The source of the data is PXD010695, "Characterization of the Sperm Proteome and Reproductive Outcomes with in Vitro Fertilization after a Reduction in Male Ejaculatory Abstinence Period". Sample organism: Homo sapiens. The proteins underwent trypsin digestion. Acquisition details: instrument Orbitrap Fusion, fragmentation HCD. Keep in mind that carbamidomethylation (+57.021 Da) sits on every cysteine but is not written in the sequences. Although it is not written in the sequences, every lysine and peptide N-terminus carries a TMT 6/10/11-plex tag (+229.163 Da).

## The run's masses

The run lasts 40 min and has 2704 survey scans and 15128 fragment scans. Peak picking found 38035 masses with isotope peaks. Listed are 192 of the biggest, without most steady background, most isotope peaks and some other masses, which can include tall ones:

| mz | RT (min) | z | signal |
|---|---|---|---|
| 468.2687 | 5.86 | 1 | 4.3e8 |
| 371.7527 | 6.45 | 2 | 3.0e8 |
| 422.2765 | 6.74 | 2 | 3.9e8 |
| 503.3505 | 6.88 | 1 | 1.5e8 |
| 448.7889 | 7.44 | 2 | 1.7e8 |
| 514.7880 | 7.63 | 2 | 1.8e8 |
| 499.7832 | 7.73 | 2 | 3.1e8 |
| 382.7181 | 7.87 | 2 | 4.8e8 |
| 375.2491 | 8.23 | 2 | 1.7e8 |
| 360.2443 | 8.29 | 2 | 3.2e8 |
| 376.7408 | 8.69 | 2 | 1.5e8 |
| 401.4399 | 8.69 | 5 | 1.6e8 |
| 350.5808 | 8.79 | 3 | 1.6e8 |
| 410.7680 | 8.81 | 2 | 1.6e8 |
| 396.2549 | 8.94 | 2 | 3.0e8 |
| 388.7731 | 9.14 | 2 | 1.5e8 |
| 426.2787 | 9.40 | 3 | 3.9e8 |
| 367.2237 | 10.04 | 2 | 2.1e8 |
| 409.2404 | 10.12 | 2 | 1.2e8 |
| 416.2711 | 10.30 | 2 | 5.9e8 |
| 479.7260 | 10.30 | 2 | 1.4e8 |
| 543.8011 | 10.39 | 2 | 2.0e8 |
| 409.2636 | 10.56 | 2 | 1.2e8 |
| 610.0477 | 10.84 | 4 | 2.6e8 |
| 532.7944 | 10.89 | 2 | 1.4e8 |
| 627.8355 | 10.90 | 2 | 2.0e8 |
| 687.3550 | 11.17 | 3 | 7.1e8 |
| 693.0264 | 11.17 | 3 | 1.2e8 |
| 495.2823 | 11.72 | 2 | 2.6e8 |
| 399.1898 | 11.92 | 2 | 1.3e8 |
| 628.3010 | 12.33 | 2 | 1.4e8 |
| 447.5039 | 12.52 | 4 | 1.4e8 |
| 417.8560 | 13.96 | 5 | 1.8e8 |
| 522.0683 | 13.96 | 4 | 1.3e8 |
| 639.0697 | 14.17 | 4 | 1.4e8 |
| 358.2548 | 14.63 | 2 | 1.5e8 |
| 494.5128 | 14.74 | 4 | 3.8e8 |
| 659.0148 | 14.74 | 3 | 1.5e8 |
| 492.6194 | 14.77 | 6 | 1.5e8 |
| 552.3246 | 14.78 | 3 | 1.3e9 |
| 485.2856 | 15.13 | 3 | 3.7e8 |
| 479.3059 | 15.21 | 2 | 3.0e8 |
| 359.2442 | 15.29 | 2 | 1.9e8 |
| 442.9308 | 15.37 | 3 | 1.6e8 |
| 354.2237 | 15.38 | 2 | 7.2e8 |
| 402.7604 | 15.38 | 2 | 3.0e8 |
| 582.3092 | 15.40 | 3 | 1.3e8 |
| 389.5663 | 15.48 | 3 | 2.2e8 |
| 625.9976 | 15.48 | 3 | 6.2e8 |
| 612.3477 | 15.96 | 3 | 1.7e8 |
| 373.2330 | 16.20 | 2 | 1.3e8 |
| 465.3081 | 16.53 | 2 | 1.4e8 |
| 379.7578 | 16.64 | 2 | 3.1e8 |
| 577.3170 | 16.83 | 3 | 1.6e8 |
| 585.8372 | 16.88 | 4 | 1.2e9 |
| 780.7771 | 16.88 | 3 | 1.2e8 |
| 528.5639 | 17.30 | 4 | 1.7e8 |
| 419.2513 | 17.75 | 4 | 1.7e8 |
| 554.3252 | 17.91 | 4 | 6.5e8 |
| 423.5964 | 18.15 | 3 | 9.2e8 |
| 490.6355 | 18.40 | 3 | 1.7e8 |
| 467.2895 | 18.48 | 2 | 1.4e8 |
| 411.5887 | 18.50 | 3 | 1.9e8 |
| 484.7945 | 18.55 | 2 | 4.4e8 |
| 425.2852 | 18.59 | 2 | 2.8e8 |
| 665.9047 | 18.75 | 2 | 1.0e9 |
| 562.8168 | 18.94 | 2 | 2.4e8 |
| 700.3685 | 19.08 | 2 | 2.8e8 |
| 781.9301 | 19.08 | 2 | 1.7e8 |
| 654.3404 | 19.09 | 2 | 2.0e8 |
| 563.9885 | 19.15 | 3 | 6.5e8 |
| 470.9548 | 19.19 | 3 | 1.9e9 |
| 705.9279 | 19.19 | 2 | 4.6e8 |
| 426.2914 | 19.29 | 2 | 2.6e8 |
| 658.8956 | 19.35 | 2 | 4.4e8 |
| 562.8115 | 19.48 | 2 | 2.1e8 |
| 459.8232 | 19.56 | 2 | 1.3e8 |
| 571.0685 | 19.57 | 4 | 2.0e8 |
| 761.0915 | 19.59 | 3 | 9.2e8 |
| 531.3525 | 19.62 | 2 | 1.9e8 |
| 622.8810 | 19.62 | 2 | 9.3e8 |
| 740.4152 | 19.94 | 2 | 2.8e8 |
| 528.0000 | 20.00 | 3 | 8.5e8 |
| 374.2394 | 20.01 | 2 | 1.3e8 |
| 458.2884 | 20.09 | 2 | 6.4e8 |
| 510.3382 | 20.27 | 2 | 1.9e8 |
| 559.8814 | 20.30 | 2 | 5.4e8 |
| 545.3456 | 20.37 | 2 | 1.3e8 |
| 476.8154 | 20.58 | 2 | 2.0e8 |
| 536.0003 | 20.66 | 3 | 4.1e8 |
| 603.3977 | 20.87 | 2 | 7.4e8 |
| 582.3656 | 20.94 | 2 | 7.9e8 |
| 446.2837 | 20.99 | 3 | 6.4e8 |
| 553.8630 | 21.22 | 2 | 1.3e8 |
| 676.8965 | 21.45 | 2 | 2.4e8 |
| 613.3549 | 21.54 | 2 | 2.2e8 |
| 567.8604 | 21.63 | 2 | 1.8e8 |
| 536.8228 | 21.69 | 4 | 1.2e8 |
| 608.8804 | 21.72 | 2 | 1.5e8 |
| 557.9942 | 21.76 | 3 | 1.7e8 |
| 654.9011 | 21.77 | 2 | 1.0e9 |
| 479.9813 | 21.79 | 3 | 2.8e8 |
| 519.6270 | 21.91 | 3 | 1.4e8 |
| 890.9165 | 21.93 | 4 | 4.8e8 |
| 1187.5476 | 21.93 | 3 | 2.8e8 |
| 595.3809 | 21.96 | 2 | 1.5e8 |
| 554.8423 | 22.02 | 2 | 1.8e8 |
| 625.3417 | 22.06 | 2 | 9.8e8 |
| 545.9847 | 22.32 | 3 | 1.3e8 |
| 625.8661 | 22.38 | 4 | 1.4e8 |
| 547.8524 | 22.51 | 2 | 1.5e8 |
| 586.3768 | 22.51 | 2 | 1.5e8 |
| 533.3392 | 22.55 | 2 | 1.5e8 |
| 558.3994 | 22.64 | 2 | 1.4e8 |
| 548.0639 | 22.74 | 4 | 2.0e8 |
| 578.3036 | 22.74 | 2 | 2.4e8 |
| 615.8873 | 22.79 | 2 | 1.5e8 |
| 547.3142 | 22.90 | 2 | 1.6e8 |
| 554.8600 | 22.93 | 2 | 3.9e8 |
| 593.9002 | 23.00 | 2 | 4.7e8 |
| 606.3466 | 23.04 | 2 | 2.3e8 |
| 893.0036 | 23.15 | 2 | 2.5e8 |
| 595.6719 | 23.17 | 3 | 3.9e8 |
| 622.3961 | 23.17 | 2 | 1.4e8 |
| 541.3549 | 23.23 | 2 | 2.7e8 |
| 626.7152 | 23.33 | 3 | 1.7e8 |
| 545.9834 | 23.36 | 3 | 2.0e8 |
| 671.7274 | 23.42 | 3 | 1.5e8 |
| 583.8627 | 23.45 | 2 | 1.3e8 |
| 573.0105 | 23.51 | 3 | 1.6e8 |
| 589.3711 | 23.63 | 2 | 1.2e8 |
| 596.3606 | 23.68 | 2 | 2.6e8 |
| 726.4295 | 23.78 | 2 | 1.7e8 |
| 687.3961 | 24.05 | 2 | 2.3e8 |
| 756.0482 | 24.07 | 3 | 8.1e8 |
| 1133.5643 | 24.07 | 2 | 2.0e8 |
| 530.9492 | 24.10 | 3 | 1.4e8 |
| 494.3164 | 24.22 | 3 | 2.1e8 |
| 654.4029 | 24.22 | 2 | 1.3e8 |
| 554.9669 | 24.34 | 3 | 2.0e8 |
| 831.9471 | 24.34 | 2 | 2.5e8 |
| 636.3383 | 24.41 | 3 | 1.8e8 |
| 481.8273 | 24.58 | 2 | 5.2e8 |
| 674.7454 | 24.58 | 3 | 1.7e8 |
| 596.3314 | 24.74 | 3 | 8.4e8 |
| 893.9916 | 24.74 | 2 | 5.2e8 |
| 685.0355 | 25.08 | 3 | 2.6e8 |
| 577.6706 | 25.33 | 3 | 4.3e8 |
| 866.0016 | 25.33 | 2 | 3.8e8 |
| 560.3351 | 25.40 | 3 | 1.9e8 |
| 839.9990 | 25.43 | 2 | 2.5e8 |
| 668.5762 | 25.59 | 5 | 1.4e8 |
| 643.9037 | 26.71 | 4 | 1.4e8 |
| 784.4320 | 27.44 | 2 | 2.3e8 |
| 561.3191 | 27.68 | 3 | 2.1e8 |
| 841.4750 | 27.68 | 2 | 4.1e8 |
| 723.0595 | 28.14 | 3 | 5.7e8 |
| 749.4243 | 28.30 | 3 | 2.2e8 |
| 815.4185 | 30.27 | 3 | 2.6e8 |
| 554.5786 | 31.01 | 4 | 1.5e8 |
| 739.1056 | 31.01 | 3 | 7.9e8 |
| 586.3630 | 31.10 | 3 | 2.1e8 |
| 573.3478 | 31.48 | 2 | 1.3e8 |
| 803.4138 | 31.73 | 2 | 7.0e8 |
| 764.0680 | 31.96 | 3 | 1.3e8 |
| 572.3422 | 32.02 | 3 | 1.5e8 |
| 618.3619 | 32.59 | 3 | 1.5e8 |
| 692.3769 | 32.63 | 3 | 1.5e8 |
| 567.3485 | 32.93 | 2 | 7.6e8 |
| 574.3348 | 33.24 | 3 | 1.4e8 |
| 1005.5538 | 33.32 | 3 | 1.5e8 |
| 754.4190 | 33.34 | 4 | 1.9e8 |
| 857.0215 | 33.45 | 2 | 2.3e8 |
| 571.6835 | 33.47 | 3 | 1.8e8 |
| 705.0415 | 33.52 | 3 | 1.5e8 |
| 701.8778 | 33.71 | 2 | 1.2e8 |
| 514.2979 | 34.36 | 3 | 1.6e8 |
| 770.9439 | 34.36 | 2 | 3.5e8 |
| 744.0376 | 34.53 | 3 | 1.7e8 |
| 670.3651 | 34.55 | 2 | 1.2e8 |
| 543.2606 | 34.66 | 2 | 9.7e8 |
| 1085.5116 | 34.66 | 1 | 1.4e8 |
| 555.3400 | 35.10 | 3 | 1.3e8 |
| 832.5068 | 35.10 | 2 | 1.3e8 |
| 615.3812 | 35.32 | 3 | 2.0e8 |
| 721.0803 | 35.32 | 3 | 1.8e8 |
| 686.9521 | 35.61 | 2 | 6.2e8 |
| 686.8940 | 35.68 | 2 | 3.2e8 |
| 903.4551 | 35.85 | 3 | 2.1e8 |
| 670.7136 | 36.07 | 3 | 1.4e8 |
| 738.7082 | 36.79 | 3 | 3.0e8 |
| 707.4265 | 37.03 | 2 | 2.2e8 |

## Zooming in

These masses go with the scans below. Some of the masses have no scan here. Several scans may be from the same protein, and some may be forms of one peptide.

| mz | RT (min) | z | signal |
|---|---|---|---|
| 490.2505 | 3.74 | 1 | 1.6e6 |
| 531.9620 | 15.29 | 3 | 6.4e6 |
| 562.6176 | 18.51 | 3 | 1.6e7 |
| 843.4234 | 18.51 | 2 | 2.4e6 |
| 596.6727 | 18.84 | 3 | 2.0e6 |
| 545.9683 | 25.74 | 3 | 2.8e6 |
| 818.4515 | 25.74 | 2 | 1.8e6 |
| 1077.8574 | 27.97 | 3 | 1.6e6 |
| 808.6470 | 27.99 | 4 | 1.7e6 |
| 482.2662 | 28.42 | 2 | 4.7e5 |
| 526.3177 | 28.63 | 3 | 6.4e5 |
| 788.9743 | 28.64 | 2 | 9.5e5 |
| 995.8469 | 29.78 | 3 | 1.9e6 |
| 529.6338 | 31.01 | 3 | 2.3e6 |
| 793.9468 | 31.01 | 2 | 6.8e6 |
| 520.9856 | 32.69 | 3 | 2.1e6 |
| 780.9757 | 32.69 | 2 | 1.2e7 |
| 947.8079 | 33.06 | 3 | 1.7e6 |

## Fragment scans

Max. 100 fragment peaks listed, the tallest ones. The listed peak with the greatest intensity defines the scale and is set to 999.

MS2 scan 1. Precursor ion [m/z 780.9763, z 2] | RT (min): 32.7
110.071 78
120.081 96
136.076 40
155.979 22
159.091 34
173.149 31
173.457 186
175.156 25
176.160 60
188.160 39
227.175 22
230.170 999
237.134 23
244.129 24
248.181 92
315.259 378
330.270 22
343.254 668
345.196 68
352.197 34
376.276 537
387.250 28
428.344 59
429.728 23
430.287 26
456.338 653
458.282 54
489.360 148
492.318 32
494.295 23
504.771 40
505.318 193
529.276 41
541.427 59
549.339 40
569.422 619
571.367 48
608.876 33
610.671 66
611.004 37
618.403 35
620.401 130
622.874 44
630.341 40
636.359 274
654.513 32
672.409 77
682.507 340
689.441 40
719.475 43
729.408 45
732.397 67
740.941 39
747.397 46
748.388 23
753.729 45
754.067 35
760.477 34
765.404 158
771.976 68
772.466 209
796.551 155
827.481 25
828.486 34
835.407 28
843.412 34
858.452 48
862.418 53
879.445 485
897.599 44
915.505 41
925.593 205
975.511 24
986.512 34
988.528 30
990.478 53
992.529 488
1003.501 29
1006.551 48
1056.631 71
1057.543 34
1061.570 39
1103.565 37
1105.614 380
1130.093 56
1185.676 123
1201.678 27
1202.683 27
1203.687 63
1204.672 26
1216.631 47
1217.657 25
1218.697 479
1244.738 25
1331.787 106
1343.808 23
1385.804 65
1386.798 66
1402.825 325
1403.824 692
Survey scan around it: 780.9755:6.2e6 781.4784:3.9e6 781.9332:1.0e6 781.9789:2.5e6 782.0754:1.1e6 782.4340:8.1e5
Annotated peaks: [(227.18, "internal LL"), (230.17, "tag ion"), (315.26, "a1"), (343.25, "b1"), (376.28, "y1"), (428.34, "a2"), (456.34, "b2"), (505.32, "y2"), (541.43, "a3"), (569.42, "b3"), (636.36, "y3"), (654.51, "a4"), (682.51, "b4"), (747.40, "y4-18"), (765.40, "y4"), (771.98, "prec-18(2+)"), (772.47, "prec-17(2+)"), (796.55, "b5"), (862.42, "y5-17"), (879.45, "y5"), (897.60, "a6"), (925.59, "b6"), (975.51, "y6-17"), (992.53, "y6"), (1056.63, "b7"), (1105.61, "y7"), (1185.68, "b8"), (1201.68, "y8-17"), (1202.68, "y8-17 13C"), (1218.70, "y8")]
Putative peptide: ILLLNEMEK (99%)

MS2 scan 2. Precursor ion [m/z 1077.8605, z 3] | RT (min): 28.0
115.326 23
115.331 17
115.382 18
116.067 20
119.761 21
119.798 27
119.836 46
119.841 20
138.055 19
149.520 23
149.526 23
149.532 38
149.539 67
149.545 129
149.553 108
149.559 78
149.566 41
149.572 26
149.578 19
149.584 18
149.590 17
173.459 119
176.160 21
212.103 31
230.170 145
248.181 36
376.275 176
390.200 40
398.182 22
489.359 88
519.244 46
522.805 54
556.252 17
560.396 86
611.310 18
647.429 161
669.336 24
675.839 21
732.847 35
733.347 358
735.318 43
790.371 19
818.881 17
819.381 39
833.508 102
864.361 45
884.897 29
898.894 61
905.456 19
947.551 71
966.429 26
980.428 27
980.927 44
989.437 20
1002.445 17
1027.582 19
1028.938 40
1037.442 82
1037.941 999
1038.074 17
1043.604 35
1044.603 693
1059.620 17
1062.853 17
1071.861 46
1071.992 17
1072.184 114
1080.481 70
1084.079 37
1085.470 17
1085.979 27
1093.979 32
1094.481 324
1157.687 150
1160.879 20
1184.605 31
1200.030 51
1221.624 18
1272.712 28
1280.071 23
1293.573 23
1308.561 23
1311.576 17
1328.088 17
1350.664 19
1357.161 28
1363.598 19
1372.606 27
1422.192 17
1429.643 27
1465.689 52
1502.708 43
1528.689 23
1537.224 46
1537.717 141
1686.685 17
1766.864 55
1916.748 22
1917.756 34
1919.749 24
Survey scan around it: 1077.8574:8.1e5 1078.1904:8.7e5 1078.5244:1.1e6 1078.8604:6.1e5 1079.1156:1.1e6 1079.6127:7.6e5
Annotated peaks: [(212.10, "internal PN"), (230.17, "tag ion"), (376.28, "y1"), (390.20, "b1"), (398.18, "internal PNW"), (489.36, "y2"), (519.24, "b2"), (522.81, "y7(2+)"), (556.25, "internal PNWSA"), (560.40, "y3"), (611.31, "b6(2+)"), (647.43, "y4"), (669.34, "internal PNWSAL"), (675.84, "b7(2+)"), (733.35, "b8(2+)"), (735.32, "b4"), (790.37, "b10(2+)"), (818.88, "b11(2+)"), (833.51, "y5"), (864.36, "b5"), (898.89, "b12(2+)"), (947.55, "y6"), (980.43, "b13(2+)"), (980.93, "b13(2+) 13C"), (1027.58, "y7-17"), (1028.94, "b14-18(2+)"), (1037.94, "b14(2+)"), (1044.60, "y7"), (1071.86, "prec-18(3+)"), (1072.18, "prec-17(3+)"), (1085.47, "b15-18(2+)"), (1085.98, "b15-18(2+) 13C"), (1094.48, "b15(2+)"), (1157.69, "y8"), (1184.61, "y17(2+)"), (1200.03, "b17(2+)"), (1221.62, "b6"), (1272.71, "y9"), (1350.66, "b7"), (1357.16, "y20(2+)"), (1363.60, "b20-17(2+)"), (1465.69, "b8"), (1766.86, "y14")]
Putative peptide: CESEEKEDGGGCYDIPNWSALK (99%)

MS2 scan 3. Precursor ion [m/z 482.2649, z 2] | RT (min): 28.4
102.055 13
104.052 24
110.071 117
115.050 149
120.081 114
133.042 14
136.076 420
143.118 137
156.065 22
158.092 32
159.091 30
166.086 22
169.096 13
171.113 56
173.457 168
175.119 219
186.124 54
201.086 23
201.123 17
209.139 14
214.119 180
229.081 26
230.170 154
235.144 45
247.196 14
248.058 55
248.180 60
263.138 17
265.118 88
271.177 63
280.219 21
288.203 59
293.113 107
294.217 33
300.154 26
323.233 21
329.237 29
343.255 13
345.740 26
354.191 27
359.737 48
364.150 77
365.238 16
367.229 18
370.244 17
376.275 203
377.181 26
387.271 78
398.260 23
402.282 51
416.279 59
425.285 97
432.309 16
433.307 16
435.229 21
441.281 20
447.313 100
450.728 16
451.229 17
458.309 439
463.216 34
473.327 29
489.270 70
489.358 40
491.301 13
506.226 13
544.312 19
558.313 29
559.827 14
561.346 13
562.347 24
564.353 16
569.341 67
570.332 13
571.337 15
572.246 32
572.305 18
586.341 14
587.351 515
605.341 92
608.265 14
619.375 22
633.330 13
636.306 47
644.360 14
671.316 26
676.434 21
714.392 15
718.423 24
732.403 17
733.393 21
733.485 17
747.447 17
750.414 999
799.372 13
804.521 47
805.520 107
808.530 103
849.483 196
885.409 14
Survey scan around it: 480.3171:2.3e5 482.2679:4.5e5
Annotated peaks: none made
Putative peptide: unassigned

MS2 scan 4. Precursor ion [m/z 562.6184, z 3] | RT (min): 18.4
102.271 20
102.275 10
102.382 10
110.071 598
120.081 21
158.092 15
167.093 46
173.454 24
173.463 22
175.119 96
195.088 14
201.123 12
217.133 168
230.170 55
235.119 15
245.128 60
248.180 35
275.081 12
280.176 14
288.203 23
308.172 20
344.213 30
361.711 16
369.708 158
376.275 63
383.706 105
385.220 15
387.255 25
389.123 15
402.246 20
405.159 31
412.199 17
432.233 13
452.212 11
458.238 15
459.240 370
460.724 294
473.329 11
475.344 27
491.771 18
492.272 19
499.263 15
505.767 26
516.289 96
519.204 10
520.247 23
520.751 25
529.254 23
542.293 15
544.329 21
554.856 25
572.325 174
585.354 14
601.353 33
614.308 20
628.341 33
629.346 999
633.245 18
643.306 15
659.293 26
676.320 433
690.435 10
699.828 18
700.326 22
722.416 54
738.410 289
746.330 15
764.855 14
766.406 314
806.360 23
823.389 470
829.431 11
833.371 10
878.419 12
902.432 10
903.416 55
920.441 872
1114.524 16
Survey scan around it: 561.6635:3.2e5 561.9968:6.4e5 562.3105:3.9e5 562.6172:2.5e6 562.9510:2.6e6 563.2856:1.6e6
Annotated peaks: [(110.07, "Imm-H"), (120.08, "Imm-F"), (158.09, "y1-17"), (167.09, "internal GH-28"), (175.12, "y1"), (195.09, "internal GH"), (217.13, "internal PF-28"), (230.17, "tag ion"), (235.12, "internal HP"), (245.13, "internal PF"), (275.08, "internal CN"), (288.20, "y2"), (308.17, "internal LGH"), (344.21, "b1"), (383.71, "b5(2+)"), (385.22, "y3-17"), (389.12, "internal CNN"), (402.25, "y3"), (405.16, "internal PFC"), (412.20, "y6(2+)"), (432.23, "b6(2+)"), (452.21, "y7-17(2+)"), (459.24, "b2"), (460.72, "y7(2+)"), (499.26, "y4-17"), (505.77, "b7(2+)"), (516.29, "y4"), (519.20, "internal PFCN"), (529.25, "y8(2+)"), (544.33, "a3"), (572.33, "b3"), (601.35, "a4"), (614.31, "y10(2+)"), (629.35, "b4"), (633.25, "internal PFCNN"), (659.29, "y5-17"), (676.32, "y5"), (699.83, "b10(2+)"), (700.33, "b10(2+) 13C"), (738.41, "a5"), (746.33, "internal PFCNNL"), (766.41, "b5"), (806.36, "y6-17"), (823.39, "y6"), (903.42, "y7-17"), (920.44, "y7"), (1114.52, "y9")]
Putative peptide: NDLGHPFCNNLR (99%)

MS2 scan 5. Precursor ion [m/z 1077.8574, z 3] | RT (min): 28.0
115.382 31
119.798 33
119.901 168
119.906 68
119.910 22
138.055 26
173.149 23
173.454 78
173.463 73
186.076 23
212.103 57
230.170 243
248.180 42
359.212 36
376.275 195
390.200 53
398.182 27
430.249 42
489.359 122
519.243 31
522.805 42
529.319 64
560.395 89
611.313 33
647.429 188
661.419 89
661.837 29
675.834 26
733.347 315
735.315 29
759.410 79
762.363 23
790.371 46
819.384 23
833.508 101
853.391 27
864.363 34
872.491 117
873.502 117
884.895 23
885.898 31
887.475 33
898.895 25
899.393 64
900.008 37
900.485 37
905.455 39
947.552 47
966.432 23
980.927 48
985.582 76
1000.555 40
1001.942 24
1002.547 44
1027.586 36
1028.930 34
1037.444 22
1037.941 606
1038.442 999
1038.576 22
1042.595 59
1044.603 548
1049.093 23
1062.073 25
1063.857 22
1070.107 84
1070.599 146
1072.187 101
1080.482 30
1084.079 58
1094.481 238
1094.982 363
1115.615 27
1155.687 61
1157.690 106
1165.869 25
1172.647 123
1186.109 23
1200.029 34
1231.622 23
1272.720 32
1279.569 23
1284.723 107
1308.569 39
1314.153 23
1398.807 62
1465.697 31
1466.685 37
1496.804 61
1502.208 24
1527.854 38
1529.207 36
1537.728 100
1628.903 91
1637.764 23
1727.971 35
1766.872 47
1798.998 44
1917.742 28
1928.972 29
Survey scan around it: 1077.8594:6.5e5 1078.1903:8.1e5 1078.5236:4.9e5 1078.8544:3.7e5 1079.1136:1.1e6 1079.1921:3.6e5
The same precursor as scan 2 and at about the same time. Recurring here: that scan's y4, y5, y6, y7, y7(2+), y8, y9 and y14.
Annotated peaks: [(230.17, "tag ion"), (376.28, "y1"), (390.20, "b1"), (398.18, "internal PNW"), (489.36, "y2"), (519.24, "b2"), (522.81, "y7(2+)"), (560.40, "y3"), (611.31, "b6(2+)"), (647.43, "y4"), (675.83, "b7(2+)"), (733.35, "b8(2+)"), (735.32, "b4"), (790.37, "b10(2+)"), (833.51, "y5"), (864.36, "b5"), (898.90, "b12(2+)"), (947.55, "y6"), (1027.59, "y7-17"), (1028.93, "b14-18(2+)"), (1037.94, "b14(2+)"), (1038.44, "b14(2+) 13C"), (1044.60, "y7"), (1072.19, "prec-17(3+)"), (1094.48, "b15(2+)"), (1094.98, "b15(2+) 13C"), (1157.69, "y8"), (1200.03, "b17(2+)"), (1272.72, "y9"), (1465.70, "b8"), (1766.87, "y14")]
Putative peptide: CESEEKEDGGGCYDIPNWSALK (99%)

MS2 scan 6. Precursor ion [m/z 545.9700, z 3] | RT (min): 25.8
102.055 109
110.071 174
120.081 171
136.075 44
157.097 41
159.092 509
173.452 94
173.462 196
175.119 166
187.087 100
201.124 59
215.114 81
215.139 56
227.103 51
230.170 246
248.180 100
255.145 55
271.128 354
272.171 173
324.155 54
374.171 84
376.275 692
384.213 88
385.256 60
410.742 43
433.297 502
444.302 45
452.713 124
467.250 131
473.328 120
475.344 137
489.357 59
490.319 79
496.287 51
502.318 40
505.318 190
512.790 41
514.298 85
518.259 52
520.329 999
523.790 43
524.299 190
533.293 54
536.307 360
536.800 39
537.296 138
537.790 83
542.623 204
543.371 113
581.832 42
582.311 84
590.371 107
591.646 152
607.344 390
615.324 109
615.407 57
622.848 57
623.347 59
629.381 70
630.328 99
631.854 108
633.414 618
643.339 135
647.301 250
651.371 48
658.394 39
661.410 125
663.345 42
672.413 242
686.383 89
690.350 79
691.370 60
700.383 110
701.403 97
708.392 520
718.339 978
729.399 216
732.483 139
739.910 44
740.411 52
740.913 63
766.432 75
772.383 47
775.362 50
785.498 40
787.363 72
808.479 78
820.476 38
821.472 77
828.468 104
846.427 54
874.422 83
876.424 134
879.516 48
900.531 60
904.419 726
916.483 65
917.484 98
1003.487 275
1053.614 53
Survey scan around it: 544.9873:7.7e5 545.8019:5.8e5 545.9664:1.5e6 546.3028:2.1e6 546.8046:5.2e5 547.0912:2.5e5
Annotated peaks: [(102.06, "Imm-E"), (159.09, "Imm-W"), (230.17, "tag ion"), (376.28, "y1"), (433.30, "y2"), (502.32, "y3-18"), (518.26, "b2"), (520.33, "y3"), (615.41, "y4-18"), (633.41, "y4"), (647.30, "b3"), (718.34, "b4"), (732.48, "y5"), (876.42, "a5"), (904.42, "b5"), (1003.49, "b6")]
Putative peptide: CQEAWVLSGK (99%)

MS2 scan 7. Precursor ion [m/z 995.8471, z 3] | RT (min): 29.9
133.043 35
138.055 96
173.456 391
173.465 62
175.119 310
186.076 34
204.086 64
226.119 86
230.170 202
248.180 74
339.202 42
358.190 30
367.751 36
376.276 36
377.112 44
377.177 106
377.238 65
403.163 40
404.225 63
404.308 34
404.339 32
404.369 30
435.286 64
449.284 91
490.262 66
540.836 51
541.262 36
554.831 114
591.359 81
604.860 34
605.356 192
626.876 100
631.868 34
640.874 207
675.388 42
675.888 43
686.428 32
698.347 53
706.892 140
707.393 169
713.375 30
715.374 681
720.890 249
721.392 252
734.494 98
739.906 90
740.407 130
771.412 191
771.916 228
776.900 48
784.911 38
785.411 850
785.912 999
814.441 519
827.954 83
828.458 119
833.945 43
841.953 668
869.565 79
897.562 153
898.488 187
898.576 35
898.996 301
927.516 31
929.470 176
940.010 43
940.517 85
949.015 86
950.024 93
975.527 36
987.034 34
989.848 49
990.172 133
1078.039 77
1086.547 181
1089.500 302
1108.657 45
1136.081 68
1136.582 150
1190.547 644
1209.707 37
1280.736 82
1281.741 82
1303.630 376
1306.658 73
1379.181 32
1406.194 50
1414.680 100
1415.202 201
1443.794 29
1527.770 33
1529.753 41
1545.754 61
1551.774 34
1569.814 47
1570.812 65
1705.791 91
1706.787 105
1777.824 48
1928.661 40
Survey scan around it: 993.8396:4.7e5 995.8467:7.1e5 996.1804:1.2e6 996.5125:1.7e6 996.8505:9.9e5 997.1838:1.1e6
Annotated peaks: [(133.04, "Imm-C(cam)"), (175.12, "y1"), (226.12, "internal PQ"), (230.17, "tag ion"), (339.20, "internal PQI"), (358.19, "y6(2+)"), (367.75, "b2(2+)"), (377.11, "internal TCD"), (377.18, "y3"), (377.24, "b1"), (403.16, "internal CEL"), (449.28, "b3(2+)"), (490.26, "y4"), (541.26, "internal PQISD"), (554.83, "b5(2+)"), (605.36, "b6(2+)"), (631.87, "b7-18(2+)"), (640.87, "b7(2+)"), (698.35, "y6-17"), (715.37, "y6"), (720.89, "b8(2+)"), (721.39, "b8(2+) 13C"), (734.49, "b2"), (776.90, "b9-17(2+)"), (785.41, "b9(2+)"), (785.91, "b9(2+) 13C"), (814.44, "y7"), (841.95, "b10(2+)"), (869.57, "a3"), (897.56, "b3"), (898.49, "b11(2+)"), (899.00, "b11(2+) 13C"), (929.47, "y8"), (940.01, "b12-18(2+)"), (940.52, "b12-18(2+) 13C"), (949.02, "b12(2+)"), (989.85, "prec-18(3+)"), (990.17, "prec-17(3+)"), (1078.04, "b14-17(2+)"), (1086.55, "b14(2+)"), (1089.50, "y9"), (1108.66, "b5"), (1136.08, "b15(2+)"), (1136.58, "b15(2+) 13C"), (1190.55, "y10"), (1209.71, "b6"), (1280.74, "b7"), (1281.74, "b7 13C"), (1303.63, "y11"), (1545.75, "y13"), (1569.81, "b9"), (1570.81, "b9 13C"), (1705.79, "y14"), (1706.79, "y14 13C")]
Putative peptide: FKYPNTACELLTCDVPQISDR (99%)

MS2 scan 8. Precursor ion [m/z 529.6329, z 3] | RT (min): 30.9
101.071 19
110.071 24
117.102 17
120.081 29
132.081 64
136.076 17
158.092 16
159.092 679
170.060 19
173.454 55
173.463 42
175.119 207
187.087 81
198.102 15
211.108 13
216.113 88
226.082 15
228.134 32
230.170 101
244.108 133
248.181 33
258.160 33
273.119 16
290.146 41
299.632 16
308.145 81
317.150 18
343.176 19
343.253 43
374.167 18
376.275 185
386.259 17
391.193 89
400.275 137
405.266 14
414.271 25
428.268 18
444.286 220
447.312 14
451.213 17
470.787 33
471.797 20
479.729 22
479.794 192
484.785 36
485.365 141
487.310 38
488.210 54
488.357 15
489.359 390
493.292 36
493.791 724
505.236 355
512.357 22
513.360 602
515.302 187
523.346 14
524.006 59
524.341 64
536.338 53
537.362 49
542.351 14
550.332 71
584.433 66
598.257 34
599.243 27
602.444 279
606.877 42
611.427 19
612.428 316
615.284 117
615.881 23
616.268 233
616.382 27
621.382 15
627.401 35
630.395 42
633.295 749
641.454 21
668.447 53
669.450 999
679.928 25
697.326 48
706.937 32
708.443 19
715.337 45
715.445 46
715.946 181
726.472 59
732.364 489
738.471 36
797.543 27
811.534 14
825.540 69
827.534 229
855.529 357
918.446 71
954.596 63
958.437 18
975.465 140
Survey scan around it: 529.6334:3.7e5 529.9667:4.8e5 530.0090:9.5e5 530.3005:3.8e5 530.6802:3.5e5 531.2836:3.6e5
Annotated peaks: [(101.07, "Imm-Q"), (158.09, "y1-17"), (159.09, "Imm-W"), (175.12, "y1"), (216.11, "internal GW-28"), (228.13, "internal VQ"), (230.17, "tag ion"), (244.11, "internal GW"), (273.12, "y2-17"), (290.15, "y2"), (308.15, "y5-18(2+)"), (317.15, "y5(2+)"), (343.18, "internal VGW"), (343.25, "b1"), (374.17, "y3-17"), (391.19, "y3"), (400.28, "b2"), (451.21, "y7-17(2+)"), (485.37, "a3"), (488.21, "y4-17"), (505.24, "y4"), (513.36, "b3"), (584.43, "a4"), (612.43, "b4"), (615.28, "y5-18"), (616.27, "y5-17"), (633.30, "y5"), (641.45, "a5"), (669.45, "b5"), (715.34, "y6-17"), (732.36, "y6"), (827.53, "a6"), (855.53, "b6"), (918.45, "y7"), (954.60, "b7"), (958.44, "y8-17"), (975.47, "y8")]
Putative peptide: LGLVGWVQNTDR (99%)

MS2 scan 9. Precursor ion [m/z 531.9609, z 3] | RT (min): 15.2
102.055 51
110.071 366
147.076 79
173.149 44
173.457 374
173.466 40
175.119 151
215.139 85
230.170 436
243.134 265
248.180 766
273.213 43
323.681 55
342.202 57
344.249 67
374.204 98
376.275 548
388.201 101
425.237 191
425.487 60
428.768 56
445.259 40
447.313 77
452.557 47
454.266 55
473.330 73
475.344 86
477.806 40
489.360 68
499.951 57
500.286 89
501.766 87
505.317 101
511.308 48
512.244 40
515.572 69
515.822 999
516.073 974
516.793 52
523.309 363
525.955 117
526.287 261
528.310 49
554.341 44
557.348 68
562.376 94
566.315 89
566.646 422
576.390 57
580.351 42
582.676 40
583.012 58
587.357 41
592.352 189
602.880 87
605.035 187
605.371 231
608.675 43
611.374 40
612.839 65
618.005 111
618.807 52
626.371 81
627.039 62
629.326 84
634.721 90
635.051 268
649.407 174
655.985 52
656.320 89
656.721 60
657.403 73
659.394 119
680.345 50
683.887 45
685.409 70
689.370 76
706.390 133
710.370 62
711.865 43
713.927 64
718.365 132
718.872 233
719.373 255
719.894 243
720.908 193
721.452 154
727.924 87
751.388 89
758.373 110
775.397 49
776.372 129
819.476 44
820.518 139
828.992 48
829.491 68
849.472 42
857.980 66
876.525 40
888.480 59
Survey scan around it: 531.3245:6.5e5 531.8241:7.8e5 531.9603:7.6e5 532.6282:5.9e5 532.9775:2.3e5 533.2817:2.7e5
Annotated peaks: [(102.06, "Imm-E"), (230.17, "tag ion"), (323.68, "b3(2+)"), (376.28, "y1"), (388.20, "b4(2+)"), (500.29, "b2-17"), (501.77, "b6(2+)"), (505.32, "y2"), (525.96, "prec-18(3+)"), (526.29, "prec-17(3+)"), (592.35, "y3"), (629.33, "b3-17"), (689.37, "y4-17"), (706.39, "y4"), (758.37, "b4-17"), (775.40, "b4"), (819.48, "y5"), (888.48, "b5")]
Putative peptide: RMEELNSEK (99%)

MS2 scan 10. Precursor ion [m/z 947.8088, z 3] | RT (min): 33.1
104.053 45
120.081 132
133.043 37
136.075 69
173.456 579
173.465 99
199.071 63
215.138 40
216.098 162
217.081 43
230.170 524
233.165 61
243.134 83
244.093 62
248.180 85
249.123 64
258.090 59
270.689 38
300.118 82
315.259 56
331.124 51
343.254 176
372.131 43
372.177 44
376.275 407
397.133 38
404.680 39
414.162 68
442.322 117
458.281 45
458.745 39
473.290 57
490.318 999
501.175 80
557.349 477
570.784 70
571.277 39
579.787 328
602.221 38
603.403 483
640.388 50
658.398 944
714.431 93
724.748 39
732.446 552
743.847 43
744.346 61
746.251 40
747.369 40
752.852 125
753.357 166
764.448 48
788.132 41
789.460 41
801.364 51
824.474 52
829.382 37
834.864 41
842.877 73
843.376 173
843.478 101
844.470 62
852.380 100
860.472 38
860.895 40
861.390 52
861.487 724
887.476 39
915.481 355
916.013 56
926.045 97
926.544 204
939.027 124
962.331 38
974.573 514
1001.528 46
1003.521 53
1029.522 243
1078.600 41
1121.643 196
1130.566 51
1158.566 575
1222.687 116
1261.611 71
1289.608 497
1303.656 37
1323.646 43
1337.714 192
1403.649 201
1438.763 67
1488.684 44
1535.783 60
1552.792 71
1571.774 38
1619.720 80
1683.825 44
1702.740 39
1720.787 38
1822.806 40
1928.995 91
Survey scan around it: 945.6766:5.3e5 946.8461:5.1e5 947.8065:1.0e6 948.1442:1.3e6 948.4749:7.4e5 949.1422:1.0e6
Annotated peaks: [(104.05, "Imm-M"), (120.08, "Imm-F"), (133.04, "Imm-C(cam)"), (199.07, "internal DT-18"), (215.14, "internal LE-28"), (216.10, "internal NT"), (217.08, "internal DT"), (230.17, "tag ion"), (243.13, "internal LE"), (244.09, "internal NE"), (249.12, "internal TF"), (258.09, "internal PC"), (315.26, "a1"), (331.12, "internal NTD"), (343.25, "b1"), (372.13, "internal PCN"), (372.18, "internal LEE"), (376.28, "y1"), (442.32, "b2"), (473.29, "y2-17"), (490.32, "y2"), (501.18, "internal PCNE"), (557.35, "b3"), (603.40, "y3"), (640.39, "b4-18"), (658.40, "b4"), (714.43, "y4-18"), (732.45, "y4"), (843.48, "y5-18"), (861.49, "y5"), (915.48, "b6"), (974.57, "y6"), (1001.53, "a7"), (1029.52, "b7"), (1121.64, "y7"), (1130.57, "a8"), (1158.57, "b8"), (1222.69, "y8"), (1261.61, "a9"), (1289.61, "b9"), (1337.71, "y9"), (1403.65, "b10"), (1438.76, "y10"), (1535.78, "y11-17"), (1552.79, "y11"), (1619.72, "b12")]
Putative peptide: IVDTPCNEMNTDTFLEEINK (99%)

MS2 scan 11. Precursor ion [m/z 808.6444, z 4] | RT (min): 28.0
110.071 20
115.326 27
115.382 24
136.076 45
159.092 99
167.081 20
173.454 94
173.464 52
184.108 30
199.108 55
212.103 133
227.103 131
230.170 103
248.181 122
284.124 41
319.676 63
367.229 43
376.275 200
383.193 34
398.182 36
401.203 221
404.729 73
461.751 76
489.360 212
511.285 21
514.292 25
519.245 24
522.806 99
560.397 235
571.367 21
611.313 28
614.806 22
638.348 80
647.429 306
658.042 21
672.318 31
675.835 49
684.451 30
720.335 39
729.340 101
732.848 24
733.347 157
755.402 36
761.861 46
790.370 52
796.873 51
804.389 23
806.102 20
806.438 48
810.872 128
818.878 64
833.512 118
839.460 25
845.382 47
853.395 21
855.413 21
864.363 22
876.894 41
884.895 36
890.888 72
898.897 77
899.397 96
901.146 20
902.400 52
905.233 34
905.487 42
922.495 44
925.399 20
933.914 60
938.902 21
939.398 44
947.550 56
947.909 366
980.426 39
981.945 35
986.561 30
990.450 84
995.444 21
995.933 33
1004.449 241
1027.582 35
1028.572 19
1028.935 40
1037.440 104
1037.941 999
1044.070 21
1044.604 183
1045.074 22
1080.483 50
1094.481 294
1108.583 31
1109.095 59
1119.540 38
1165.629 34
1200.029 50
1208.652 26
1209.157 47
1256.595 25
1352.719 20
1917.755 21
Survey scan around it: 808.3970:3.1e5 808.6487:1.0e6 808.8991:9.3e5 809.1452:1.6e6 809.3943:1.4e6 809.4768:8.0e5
Same neutral mass as scan 5, in a different charge state and at about the same time. The peaks in common include that scan's y1, y2, y3, y4, y5, y6, y7 and y7(2+).
Annotated peaks: [(136.08, "Imm-Y"), (159.09, "Imm-W"), (184.11, "internal PN-28"), (212.10, "internal PN"), (230.17, "tag ion"), (376.28, "y1"), (398.18, "internal PNW"), (489.36, "y2"), (514.29, "y7-17(2+)"), (519.25, "b2"), (522.81, "y7(2+)"), (560.40, "y3"), (611.31, "b6(2+)"), (647.43, "y4"), (675.84, "b7(2+)"), (733.35, "b8(2+)"), (761.86, "b9(2+)"), (790.37, "b10(2+)"), (804.39, "prec-17(4+)"), (818.88, "b11(2+)"), (833.51, "y5"), (864.36, "b5"), (898.90, "b12(2+)"), (899.40, "b12(2+) 13C"), (947.55, "y6"), (980.43, "b13(2+)"), (1027.58, "y7-17"), (1028.94, "b14-18(2+)"), (1037.94, "b14(2+)"), (1044.60, "y7"), (1094.48, "b15(2+)"), (1200.03, "b17(2+)")]
Putative peptide: CESEEKEDGGGCYDIPNWSALK (99%)

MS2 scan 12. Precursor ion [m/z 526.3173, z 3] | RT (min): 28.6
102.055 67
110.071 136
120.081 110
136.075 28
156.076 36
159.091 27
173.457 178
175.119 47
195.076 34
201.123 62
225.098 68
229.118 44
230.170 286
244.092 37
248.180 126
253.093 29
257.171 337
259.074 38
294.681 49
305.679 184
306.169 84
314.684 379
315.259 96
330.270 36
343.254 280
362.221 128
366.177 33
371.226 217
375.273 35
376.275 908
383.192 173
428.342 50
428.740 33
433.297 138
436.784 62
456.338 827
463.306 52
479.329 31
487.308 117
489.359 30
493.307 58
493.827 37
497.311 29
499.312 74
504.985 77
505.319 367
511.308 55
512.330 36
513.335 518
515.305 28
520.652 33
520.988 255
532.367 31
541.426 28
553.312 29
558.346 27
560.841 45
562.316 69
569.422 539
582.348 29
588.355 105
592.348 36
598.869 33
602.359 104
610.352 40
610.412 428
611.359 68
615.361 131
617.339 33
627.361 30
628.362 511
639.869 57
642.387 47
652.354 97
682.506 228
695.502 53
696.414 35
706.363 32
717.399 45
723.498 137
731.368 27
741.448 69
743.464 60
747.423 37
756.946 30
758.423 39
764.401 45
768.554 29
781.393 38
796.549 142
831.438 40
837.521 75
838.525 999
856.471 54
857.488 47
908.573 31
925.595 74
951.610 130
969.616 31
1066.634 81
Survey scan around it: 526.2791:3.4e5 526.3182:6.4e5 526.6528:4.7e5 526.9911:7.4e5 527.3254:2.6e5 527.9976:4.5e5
Relative to scan 1, the neutral mass is about 15.99 Da heavier. Recurring here: scan 1's b1, b2, b3, b4, b5, b6, y1 and y2. Moved by the same mass: that scan's y3 to 652.35, y4 to 781.39.
Annotated peaks: [(102.06, "Imm-E"), (230.17, "tag ion"), (315.26, "a1"), (343.25, "b1"), (376.28, "y1"), (428.34, "a2"), (456.34, "b2"), (487.31, "y2-18"), (504.99, "prec-64(3+)"), (505.32, "y2"), (541.43, "a3"), (569.42, "b3"), (588.36, "y3-64"), (652.35, "y3"), (682.51, "b4"), (717.40, "y4-64"), (768.55, "a5"), (781.39, "y4"), (796.55, "b5"), (831.44, "y5-64"), (908.57, "b6-17"), (925.60, "b6")]
Putative peptide: ILLLNEM[+15.9949]EK (99%)

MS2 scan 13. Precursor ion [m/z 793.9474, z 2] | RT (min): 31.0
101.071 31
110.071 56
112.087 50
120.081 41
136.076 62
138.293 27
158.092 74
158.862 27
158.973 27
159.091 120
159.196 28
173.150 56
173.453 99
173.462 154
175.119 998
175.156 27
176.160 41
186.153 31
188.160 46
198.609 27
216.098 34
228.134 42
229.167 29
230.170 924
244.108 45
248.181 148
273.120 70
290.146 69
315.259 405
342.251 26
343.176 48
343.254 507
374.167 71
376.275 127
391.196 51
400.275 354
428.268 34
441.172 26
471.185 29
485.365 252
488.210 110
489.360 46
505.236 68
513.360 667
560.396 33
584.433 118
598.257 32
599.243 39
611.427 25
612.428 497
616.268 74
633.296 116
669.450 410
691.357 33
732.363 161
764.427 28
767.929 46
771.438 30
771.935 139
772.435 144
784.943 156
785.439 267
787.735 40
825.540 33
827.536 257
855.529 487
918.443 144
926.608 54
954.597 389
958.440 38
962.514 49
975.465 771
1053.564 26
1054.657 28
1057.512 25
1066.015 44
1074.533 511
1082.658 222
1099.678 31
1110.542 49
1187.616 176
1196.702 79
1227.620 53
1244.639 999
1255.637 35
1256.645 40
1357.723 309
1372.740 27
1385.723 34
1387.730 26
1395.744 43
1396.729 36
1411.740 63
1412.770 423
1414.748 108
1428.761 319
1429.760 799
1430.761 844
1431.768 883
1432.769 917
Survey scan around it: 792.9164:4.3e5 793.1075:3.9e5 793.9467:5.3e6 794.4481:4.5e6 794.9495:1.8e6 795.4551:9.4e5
The same neutral mass as scan 8, at another charge and at about the same time. Shared peaks include that scan's y1, y2, y3, y4, y5, y6, y7 and y8.
Annotated peaks: [(101.07, "Imm-Q"), (112.09, "Imm-R-17"), (158.09, "y1-17"), (159.09, "Imm-W"), (175.12, "y1"), (216.10, "internal NT"), (228.13, "internal VQ"), (230.17, "tag ion"), (244.11, "internal GW"), (273.12, "y2-17"), (290.15, "y2"), (315.26, "a1"), (343.18, "internal VGW"), (343.25, "b1"), (374.17, "y3-17"), (391.20, "y3"), (400.28, "b2"), (485.37, "a3"), (488.21, "y4-17"), (505.24, "y4"), (513.36, "b3"), (584.43, "a4"), (612.43, "b4"), (616.27, "y5-17"), (633.30, "y5"), (669.45, "b5"), (732.36, "y6"), (784.94, "prec-18(2+)"), (785.44, "prec-17(2+)"), (827.54, "a6"), (855.53, "b6"), (918.44, "y7"), (926.61, "a7"), (954.60, "b7"), (958.44, "y8-17"), (975.47, "y8"), (1054.66, "a8"), (1057.51, "y9-17"), (1074.53, "y9"), (1082.66, "b8"), (1187.62, "y10"), (1196.70, "b9"), (1227.62, "y11-17"), (1244.64, "y11"), (1395.74, "b11-17"), (1412.77, "b11")]
Putative peptide: LGLVGWVQNTDR (99%)

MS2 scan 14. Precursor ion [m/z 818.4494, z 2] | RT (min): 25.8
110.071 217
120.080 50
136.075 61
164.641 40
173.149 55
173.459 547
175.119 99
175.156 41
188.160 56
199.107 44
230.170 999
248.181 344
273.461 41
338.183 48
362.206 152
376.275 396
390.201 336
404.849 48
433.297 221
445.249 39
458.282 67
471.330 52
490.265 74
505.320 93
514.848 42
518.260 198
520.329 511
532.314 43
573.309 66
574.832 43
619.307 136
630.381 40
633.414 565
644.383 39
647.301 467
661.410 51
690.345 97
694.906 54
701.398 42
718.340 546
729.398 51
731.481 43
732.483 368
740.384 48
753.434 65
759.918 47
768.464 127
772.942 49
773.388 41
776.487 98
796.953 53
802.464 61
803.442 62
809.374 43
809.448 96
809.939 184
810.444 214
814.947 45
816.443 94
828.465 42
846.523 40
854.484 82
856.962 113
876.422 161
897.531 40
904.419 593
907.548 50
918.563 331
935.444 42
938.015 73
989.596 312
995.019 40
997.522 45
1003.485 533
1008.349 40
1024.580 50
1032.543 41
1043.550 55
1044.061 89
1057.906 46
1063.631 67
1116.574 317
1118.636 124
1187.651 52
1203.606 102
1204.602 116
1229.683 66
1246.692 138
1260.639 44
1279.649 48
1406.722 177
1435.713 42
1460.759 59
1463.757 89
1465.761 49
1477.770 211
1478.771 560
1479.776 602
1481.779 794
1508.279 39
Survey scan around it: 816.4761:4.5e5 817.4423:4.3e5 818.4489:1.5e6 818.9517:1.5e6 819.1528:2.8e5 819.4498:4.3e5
The same neutral mass as scan 6, in a different charge state and at about the same time. Recurring here: scan 6's b4, b5, b6, y1, y2, y3, y4 and y5.
Annotated peaks: [(230.17, "tag ion"), (362.21, "a1"), (376.28, "y1"), (390.20, "b1"), (433.30, "y2"), (490.27, "a2"), (518.26, "b2"), (520.33, "y3"), (619.31, "a3"), (633.41, "y4"), (647.30, "b3"), (690.35, "a4"), (718.34, "b4"), (732.48, "y5"), (809.45, "prec-18(2+)"), (809.94, "prec-17(2+)"), (810.44, "prec-17(2+) 13C"), (876.42, "a5"), (904.42, "b5"), (918.56, "y6"), (989.60, "y7"), (1003.49, "b6"), (1116.57, "b7"), (1118.64, "y8"), (1203.61, "b8"), (1204.60, "b8 13C"), (1229.68, "y9-17"), (1246.69, "y9"), (1260.64, "b9")]
Putative peptide: CQEAWVLSGK (99%)

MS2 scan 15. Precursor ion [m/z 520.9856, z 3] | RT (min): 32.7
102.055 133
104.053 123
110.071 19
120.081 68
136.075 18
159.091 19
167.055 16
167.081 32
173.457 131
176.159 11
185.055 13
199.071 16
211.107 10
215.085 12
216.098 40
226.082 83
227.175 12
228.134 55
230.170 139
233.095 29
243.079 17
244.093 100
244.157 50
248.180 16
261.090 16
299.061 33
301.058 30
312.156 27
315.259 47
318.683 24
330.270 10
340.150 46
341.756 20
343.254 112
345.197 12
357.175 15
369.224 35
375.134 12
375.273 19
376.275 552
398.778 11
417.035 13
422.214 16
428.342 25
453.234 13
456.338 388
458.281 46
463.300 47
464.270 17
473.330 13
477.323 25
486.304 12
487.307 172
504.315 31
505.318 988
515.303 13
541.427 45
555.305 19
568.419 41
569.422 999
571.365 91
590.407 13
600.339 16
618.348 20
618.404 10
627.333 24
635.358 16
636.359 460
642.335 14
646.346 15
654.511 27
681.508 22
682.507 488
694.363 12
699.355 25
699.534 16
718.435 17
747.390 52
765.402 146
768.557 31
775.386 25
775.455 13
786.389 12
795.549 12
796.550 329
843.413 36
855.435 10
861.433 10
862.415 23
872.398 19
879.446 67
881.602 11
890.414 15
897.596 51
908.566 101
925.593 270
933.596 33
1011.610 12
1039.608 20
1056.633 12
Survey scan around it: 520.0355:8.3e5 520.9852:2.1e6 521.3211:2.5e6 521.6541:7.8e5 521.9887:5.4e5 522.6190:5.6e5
The same neutral mass as scan 1, at another charge and at about the same time. Recurring here: scan 1's b5, b6, b7, y1, y2, y3, y4 and y5.
Annotated peaks: [(102.06, "Imm-E"), (104.05, "Imm-M"), (216.10, "internal NE-28"), (226.08, "internal NE-18"), (227.18, "internal LL"), (228.13, "internal LN"), (230.17, "tag ion"), (233.10, "internal EM-28"), (243.08, "internal EM-18"), (244.09, "internal NE"), (244.16, "y2-18(2+)"), (261.09, "internal EM"), (315.26, "a1"), (318.68, "y3(2+)"), (343.25, "b1"), (357.18, "internal LNE"), (375.13, "internal NEM"), (376.28, "y1"), (428.34, "a2"), (456.34, "b2"), (487.31, "y2-18"), (505.32, "y2"), (541.43, "a3"), (569.42, "b3"), (618.35, "y3-18"), (636.36, "y3"), (654.51, "a4"), (682.51, "b4"), (747.39, "y4-18"), (765.40, "y4"), (768.56, "a5"), (796.55, "b5"), (861.43, "y5-18"), (862.42, "y5-17"), (879.45, "y5"), (897.60, "a6"), (908.57, "b6-17"), (925.59, "b6"), (1039.61, "b7-17"), (1056.63, "b7")]
Putative peptide: ILLLNEMEK (99%)

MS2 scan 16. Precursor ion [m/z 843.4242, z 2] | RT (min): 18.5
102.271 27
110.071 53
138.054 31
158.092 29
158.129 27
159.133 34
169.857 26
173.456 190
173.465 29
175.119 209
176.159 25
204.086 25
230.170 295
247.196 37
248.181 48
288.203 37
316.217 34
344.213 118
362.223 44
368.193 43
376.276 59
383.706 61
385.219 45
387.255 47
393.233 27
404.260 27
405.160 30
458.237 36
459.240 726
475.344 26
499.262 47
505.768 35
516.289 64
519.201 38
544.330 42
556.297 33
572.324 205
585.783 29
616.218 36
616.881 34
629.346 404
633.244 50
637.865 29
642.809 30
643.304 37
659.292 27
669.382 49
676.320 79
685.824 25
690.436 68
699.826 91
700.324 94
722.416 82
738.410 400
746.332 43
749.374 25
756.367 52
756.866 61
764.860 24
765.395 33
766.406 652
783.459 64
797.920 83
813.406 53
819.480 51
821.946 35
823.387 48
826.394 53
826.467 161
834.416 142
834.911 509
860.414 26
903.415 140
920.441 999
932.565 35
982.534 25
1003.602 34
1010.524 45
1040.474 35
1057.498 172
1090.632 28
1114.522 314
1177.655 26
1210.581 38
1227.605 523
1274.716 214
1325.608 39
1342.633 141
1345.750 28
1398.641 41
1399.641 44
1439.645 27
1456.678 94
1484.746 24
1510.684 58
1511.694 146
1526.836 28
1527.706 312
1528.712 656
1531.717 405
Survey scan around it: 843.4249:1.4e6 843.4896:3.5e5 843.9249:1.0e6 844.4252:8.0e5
The same neutral mass as scan 4, at another charge and at about the same time. Shared peaks include that scan's b10(2+), y1, y2, y4, y5, y6, y7 and y9.
Annotated peaks: [(110.07, "Imm-H"), (158.09, "y1-17"), (175.12, "y1"), (230.17, "tag ion"), (288.20, "y2"), (316.22, "a1"), (344.21, "b1"), (385.22, "y3-17"), (405.16, "internal PFC"), (459.24, "b2"), (499.26, "y4-17"), (505.77, "b7(2+)"), (516.29, "y4"), (519.20, "internal PFCN"), (544.33, "a3"), (572.32, "b3"), (585.78, "b8(2+)"), (629.35, "b4"), (633.24, "internal PFCNN"), (642.81, "b9(2+)"), (659.29, "y5-17"), (676.32, "y5"), (699.83, "b10(2+)"), (700.32, "b10(2+) 13C"), (738.41, "a5"), (746.33, "internal PFCNNL"), (749.37, "b5-17"), (756.37, "b11(2+)"), (756.87, "b11(2+) 13C"), (766.41, "b5"), (823.39, "y6"), (834.42, "prec-18(2+)"), (834.91, "prec-17(2+)"), (903.42, "y7-17"), (920.44, "y7"), (982.53, "a7"), (1010.52, "b7"), (1040.47, "y8-17"), (1057.50, "y8"), (1114.52, "y9"), (1210.58, "y10-17"), (1227.61, "y10"), (1325.61, "y11-17"), (1342.63, "y11"), (1398.64, "b10"), (1399.64, "b10 13C")]
Putative peptide: NDLGHPFCNNLR (99%)

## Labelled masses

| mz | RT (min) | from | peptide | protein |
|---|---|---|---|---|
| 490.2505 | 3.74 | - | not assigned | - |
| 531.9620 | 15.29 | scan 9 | RMEELNSEK | AGL |
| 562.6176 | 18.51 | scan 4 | NDLGHPFCNNLR | AGL |
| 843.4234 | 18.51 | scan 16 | NDLGHPFCNNLR | AGL |
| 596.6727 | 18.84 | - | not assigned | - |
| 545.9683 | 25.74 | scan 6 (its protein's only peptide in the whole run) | CQEAWVLSGK | RANGRF (rests on one peptide) |
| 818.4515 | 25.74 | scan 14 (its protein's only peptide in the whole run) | CQEAWVLSGK | RANGRF (rests on one peptide) |
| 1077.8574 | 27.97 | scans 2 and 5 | CESEEKEDGGGCYDIPNWSALK | AGL |
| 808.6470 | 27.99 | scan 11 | CESEEKEDGGGCYDIPNWSALK | AGL |
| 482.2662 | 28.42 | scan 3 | not assigned | - |
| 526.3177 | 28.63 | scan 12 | ILLLNEM[+15.9949]EK | AGL |
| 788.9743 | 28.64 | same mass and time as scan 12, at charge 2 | ILLLNEM[+15.9949]EK | AGL |
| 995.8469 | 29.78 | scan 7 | FKYPNTACELLTCDVPQISDR | PPP6R2 |
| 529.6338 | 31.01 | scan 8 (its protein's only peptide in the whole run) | LGLVGWVQNTDR | ACYP1 (rests on one peptide) |
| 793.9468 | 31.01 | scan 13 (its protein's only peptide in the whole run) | LGLVGWVQNTDR | ACYP1 (rests on one peptide) |
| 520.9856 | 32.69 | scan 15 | ILLLNEMEK | AGL |
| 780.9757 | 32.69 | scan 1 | ILLLNEMEK | AGL |
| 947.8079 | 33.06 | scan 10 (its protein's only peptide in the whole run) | IVDTPCNEMNTDTFLEEINK | NPEPL1 (rests on one peptide) |

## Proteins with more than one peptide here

- Scans 1, 2, 4, 5, 9, 11, 12, 15 and 16: 4 peptides of Glycogen debranching enzyme (AGL, P35573). These scans cover residues 9-17, 377-385, 911-932 and 950-961 of its 1532 residues.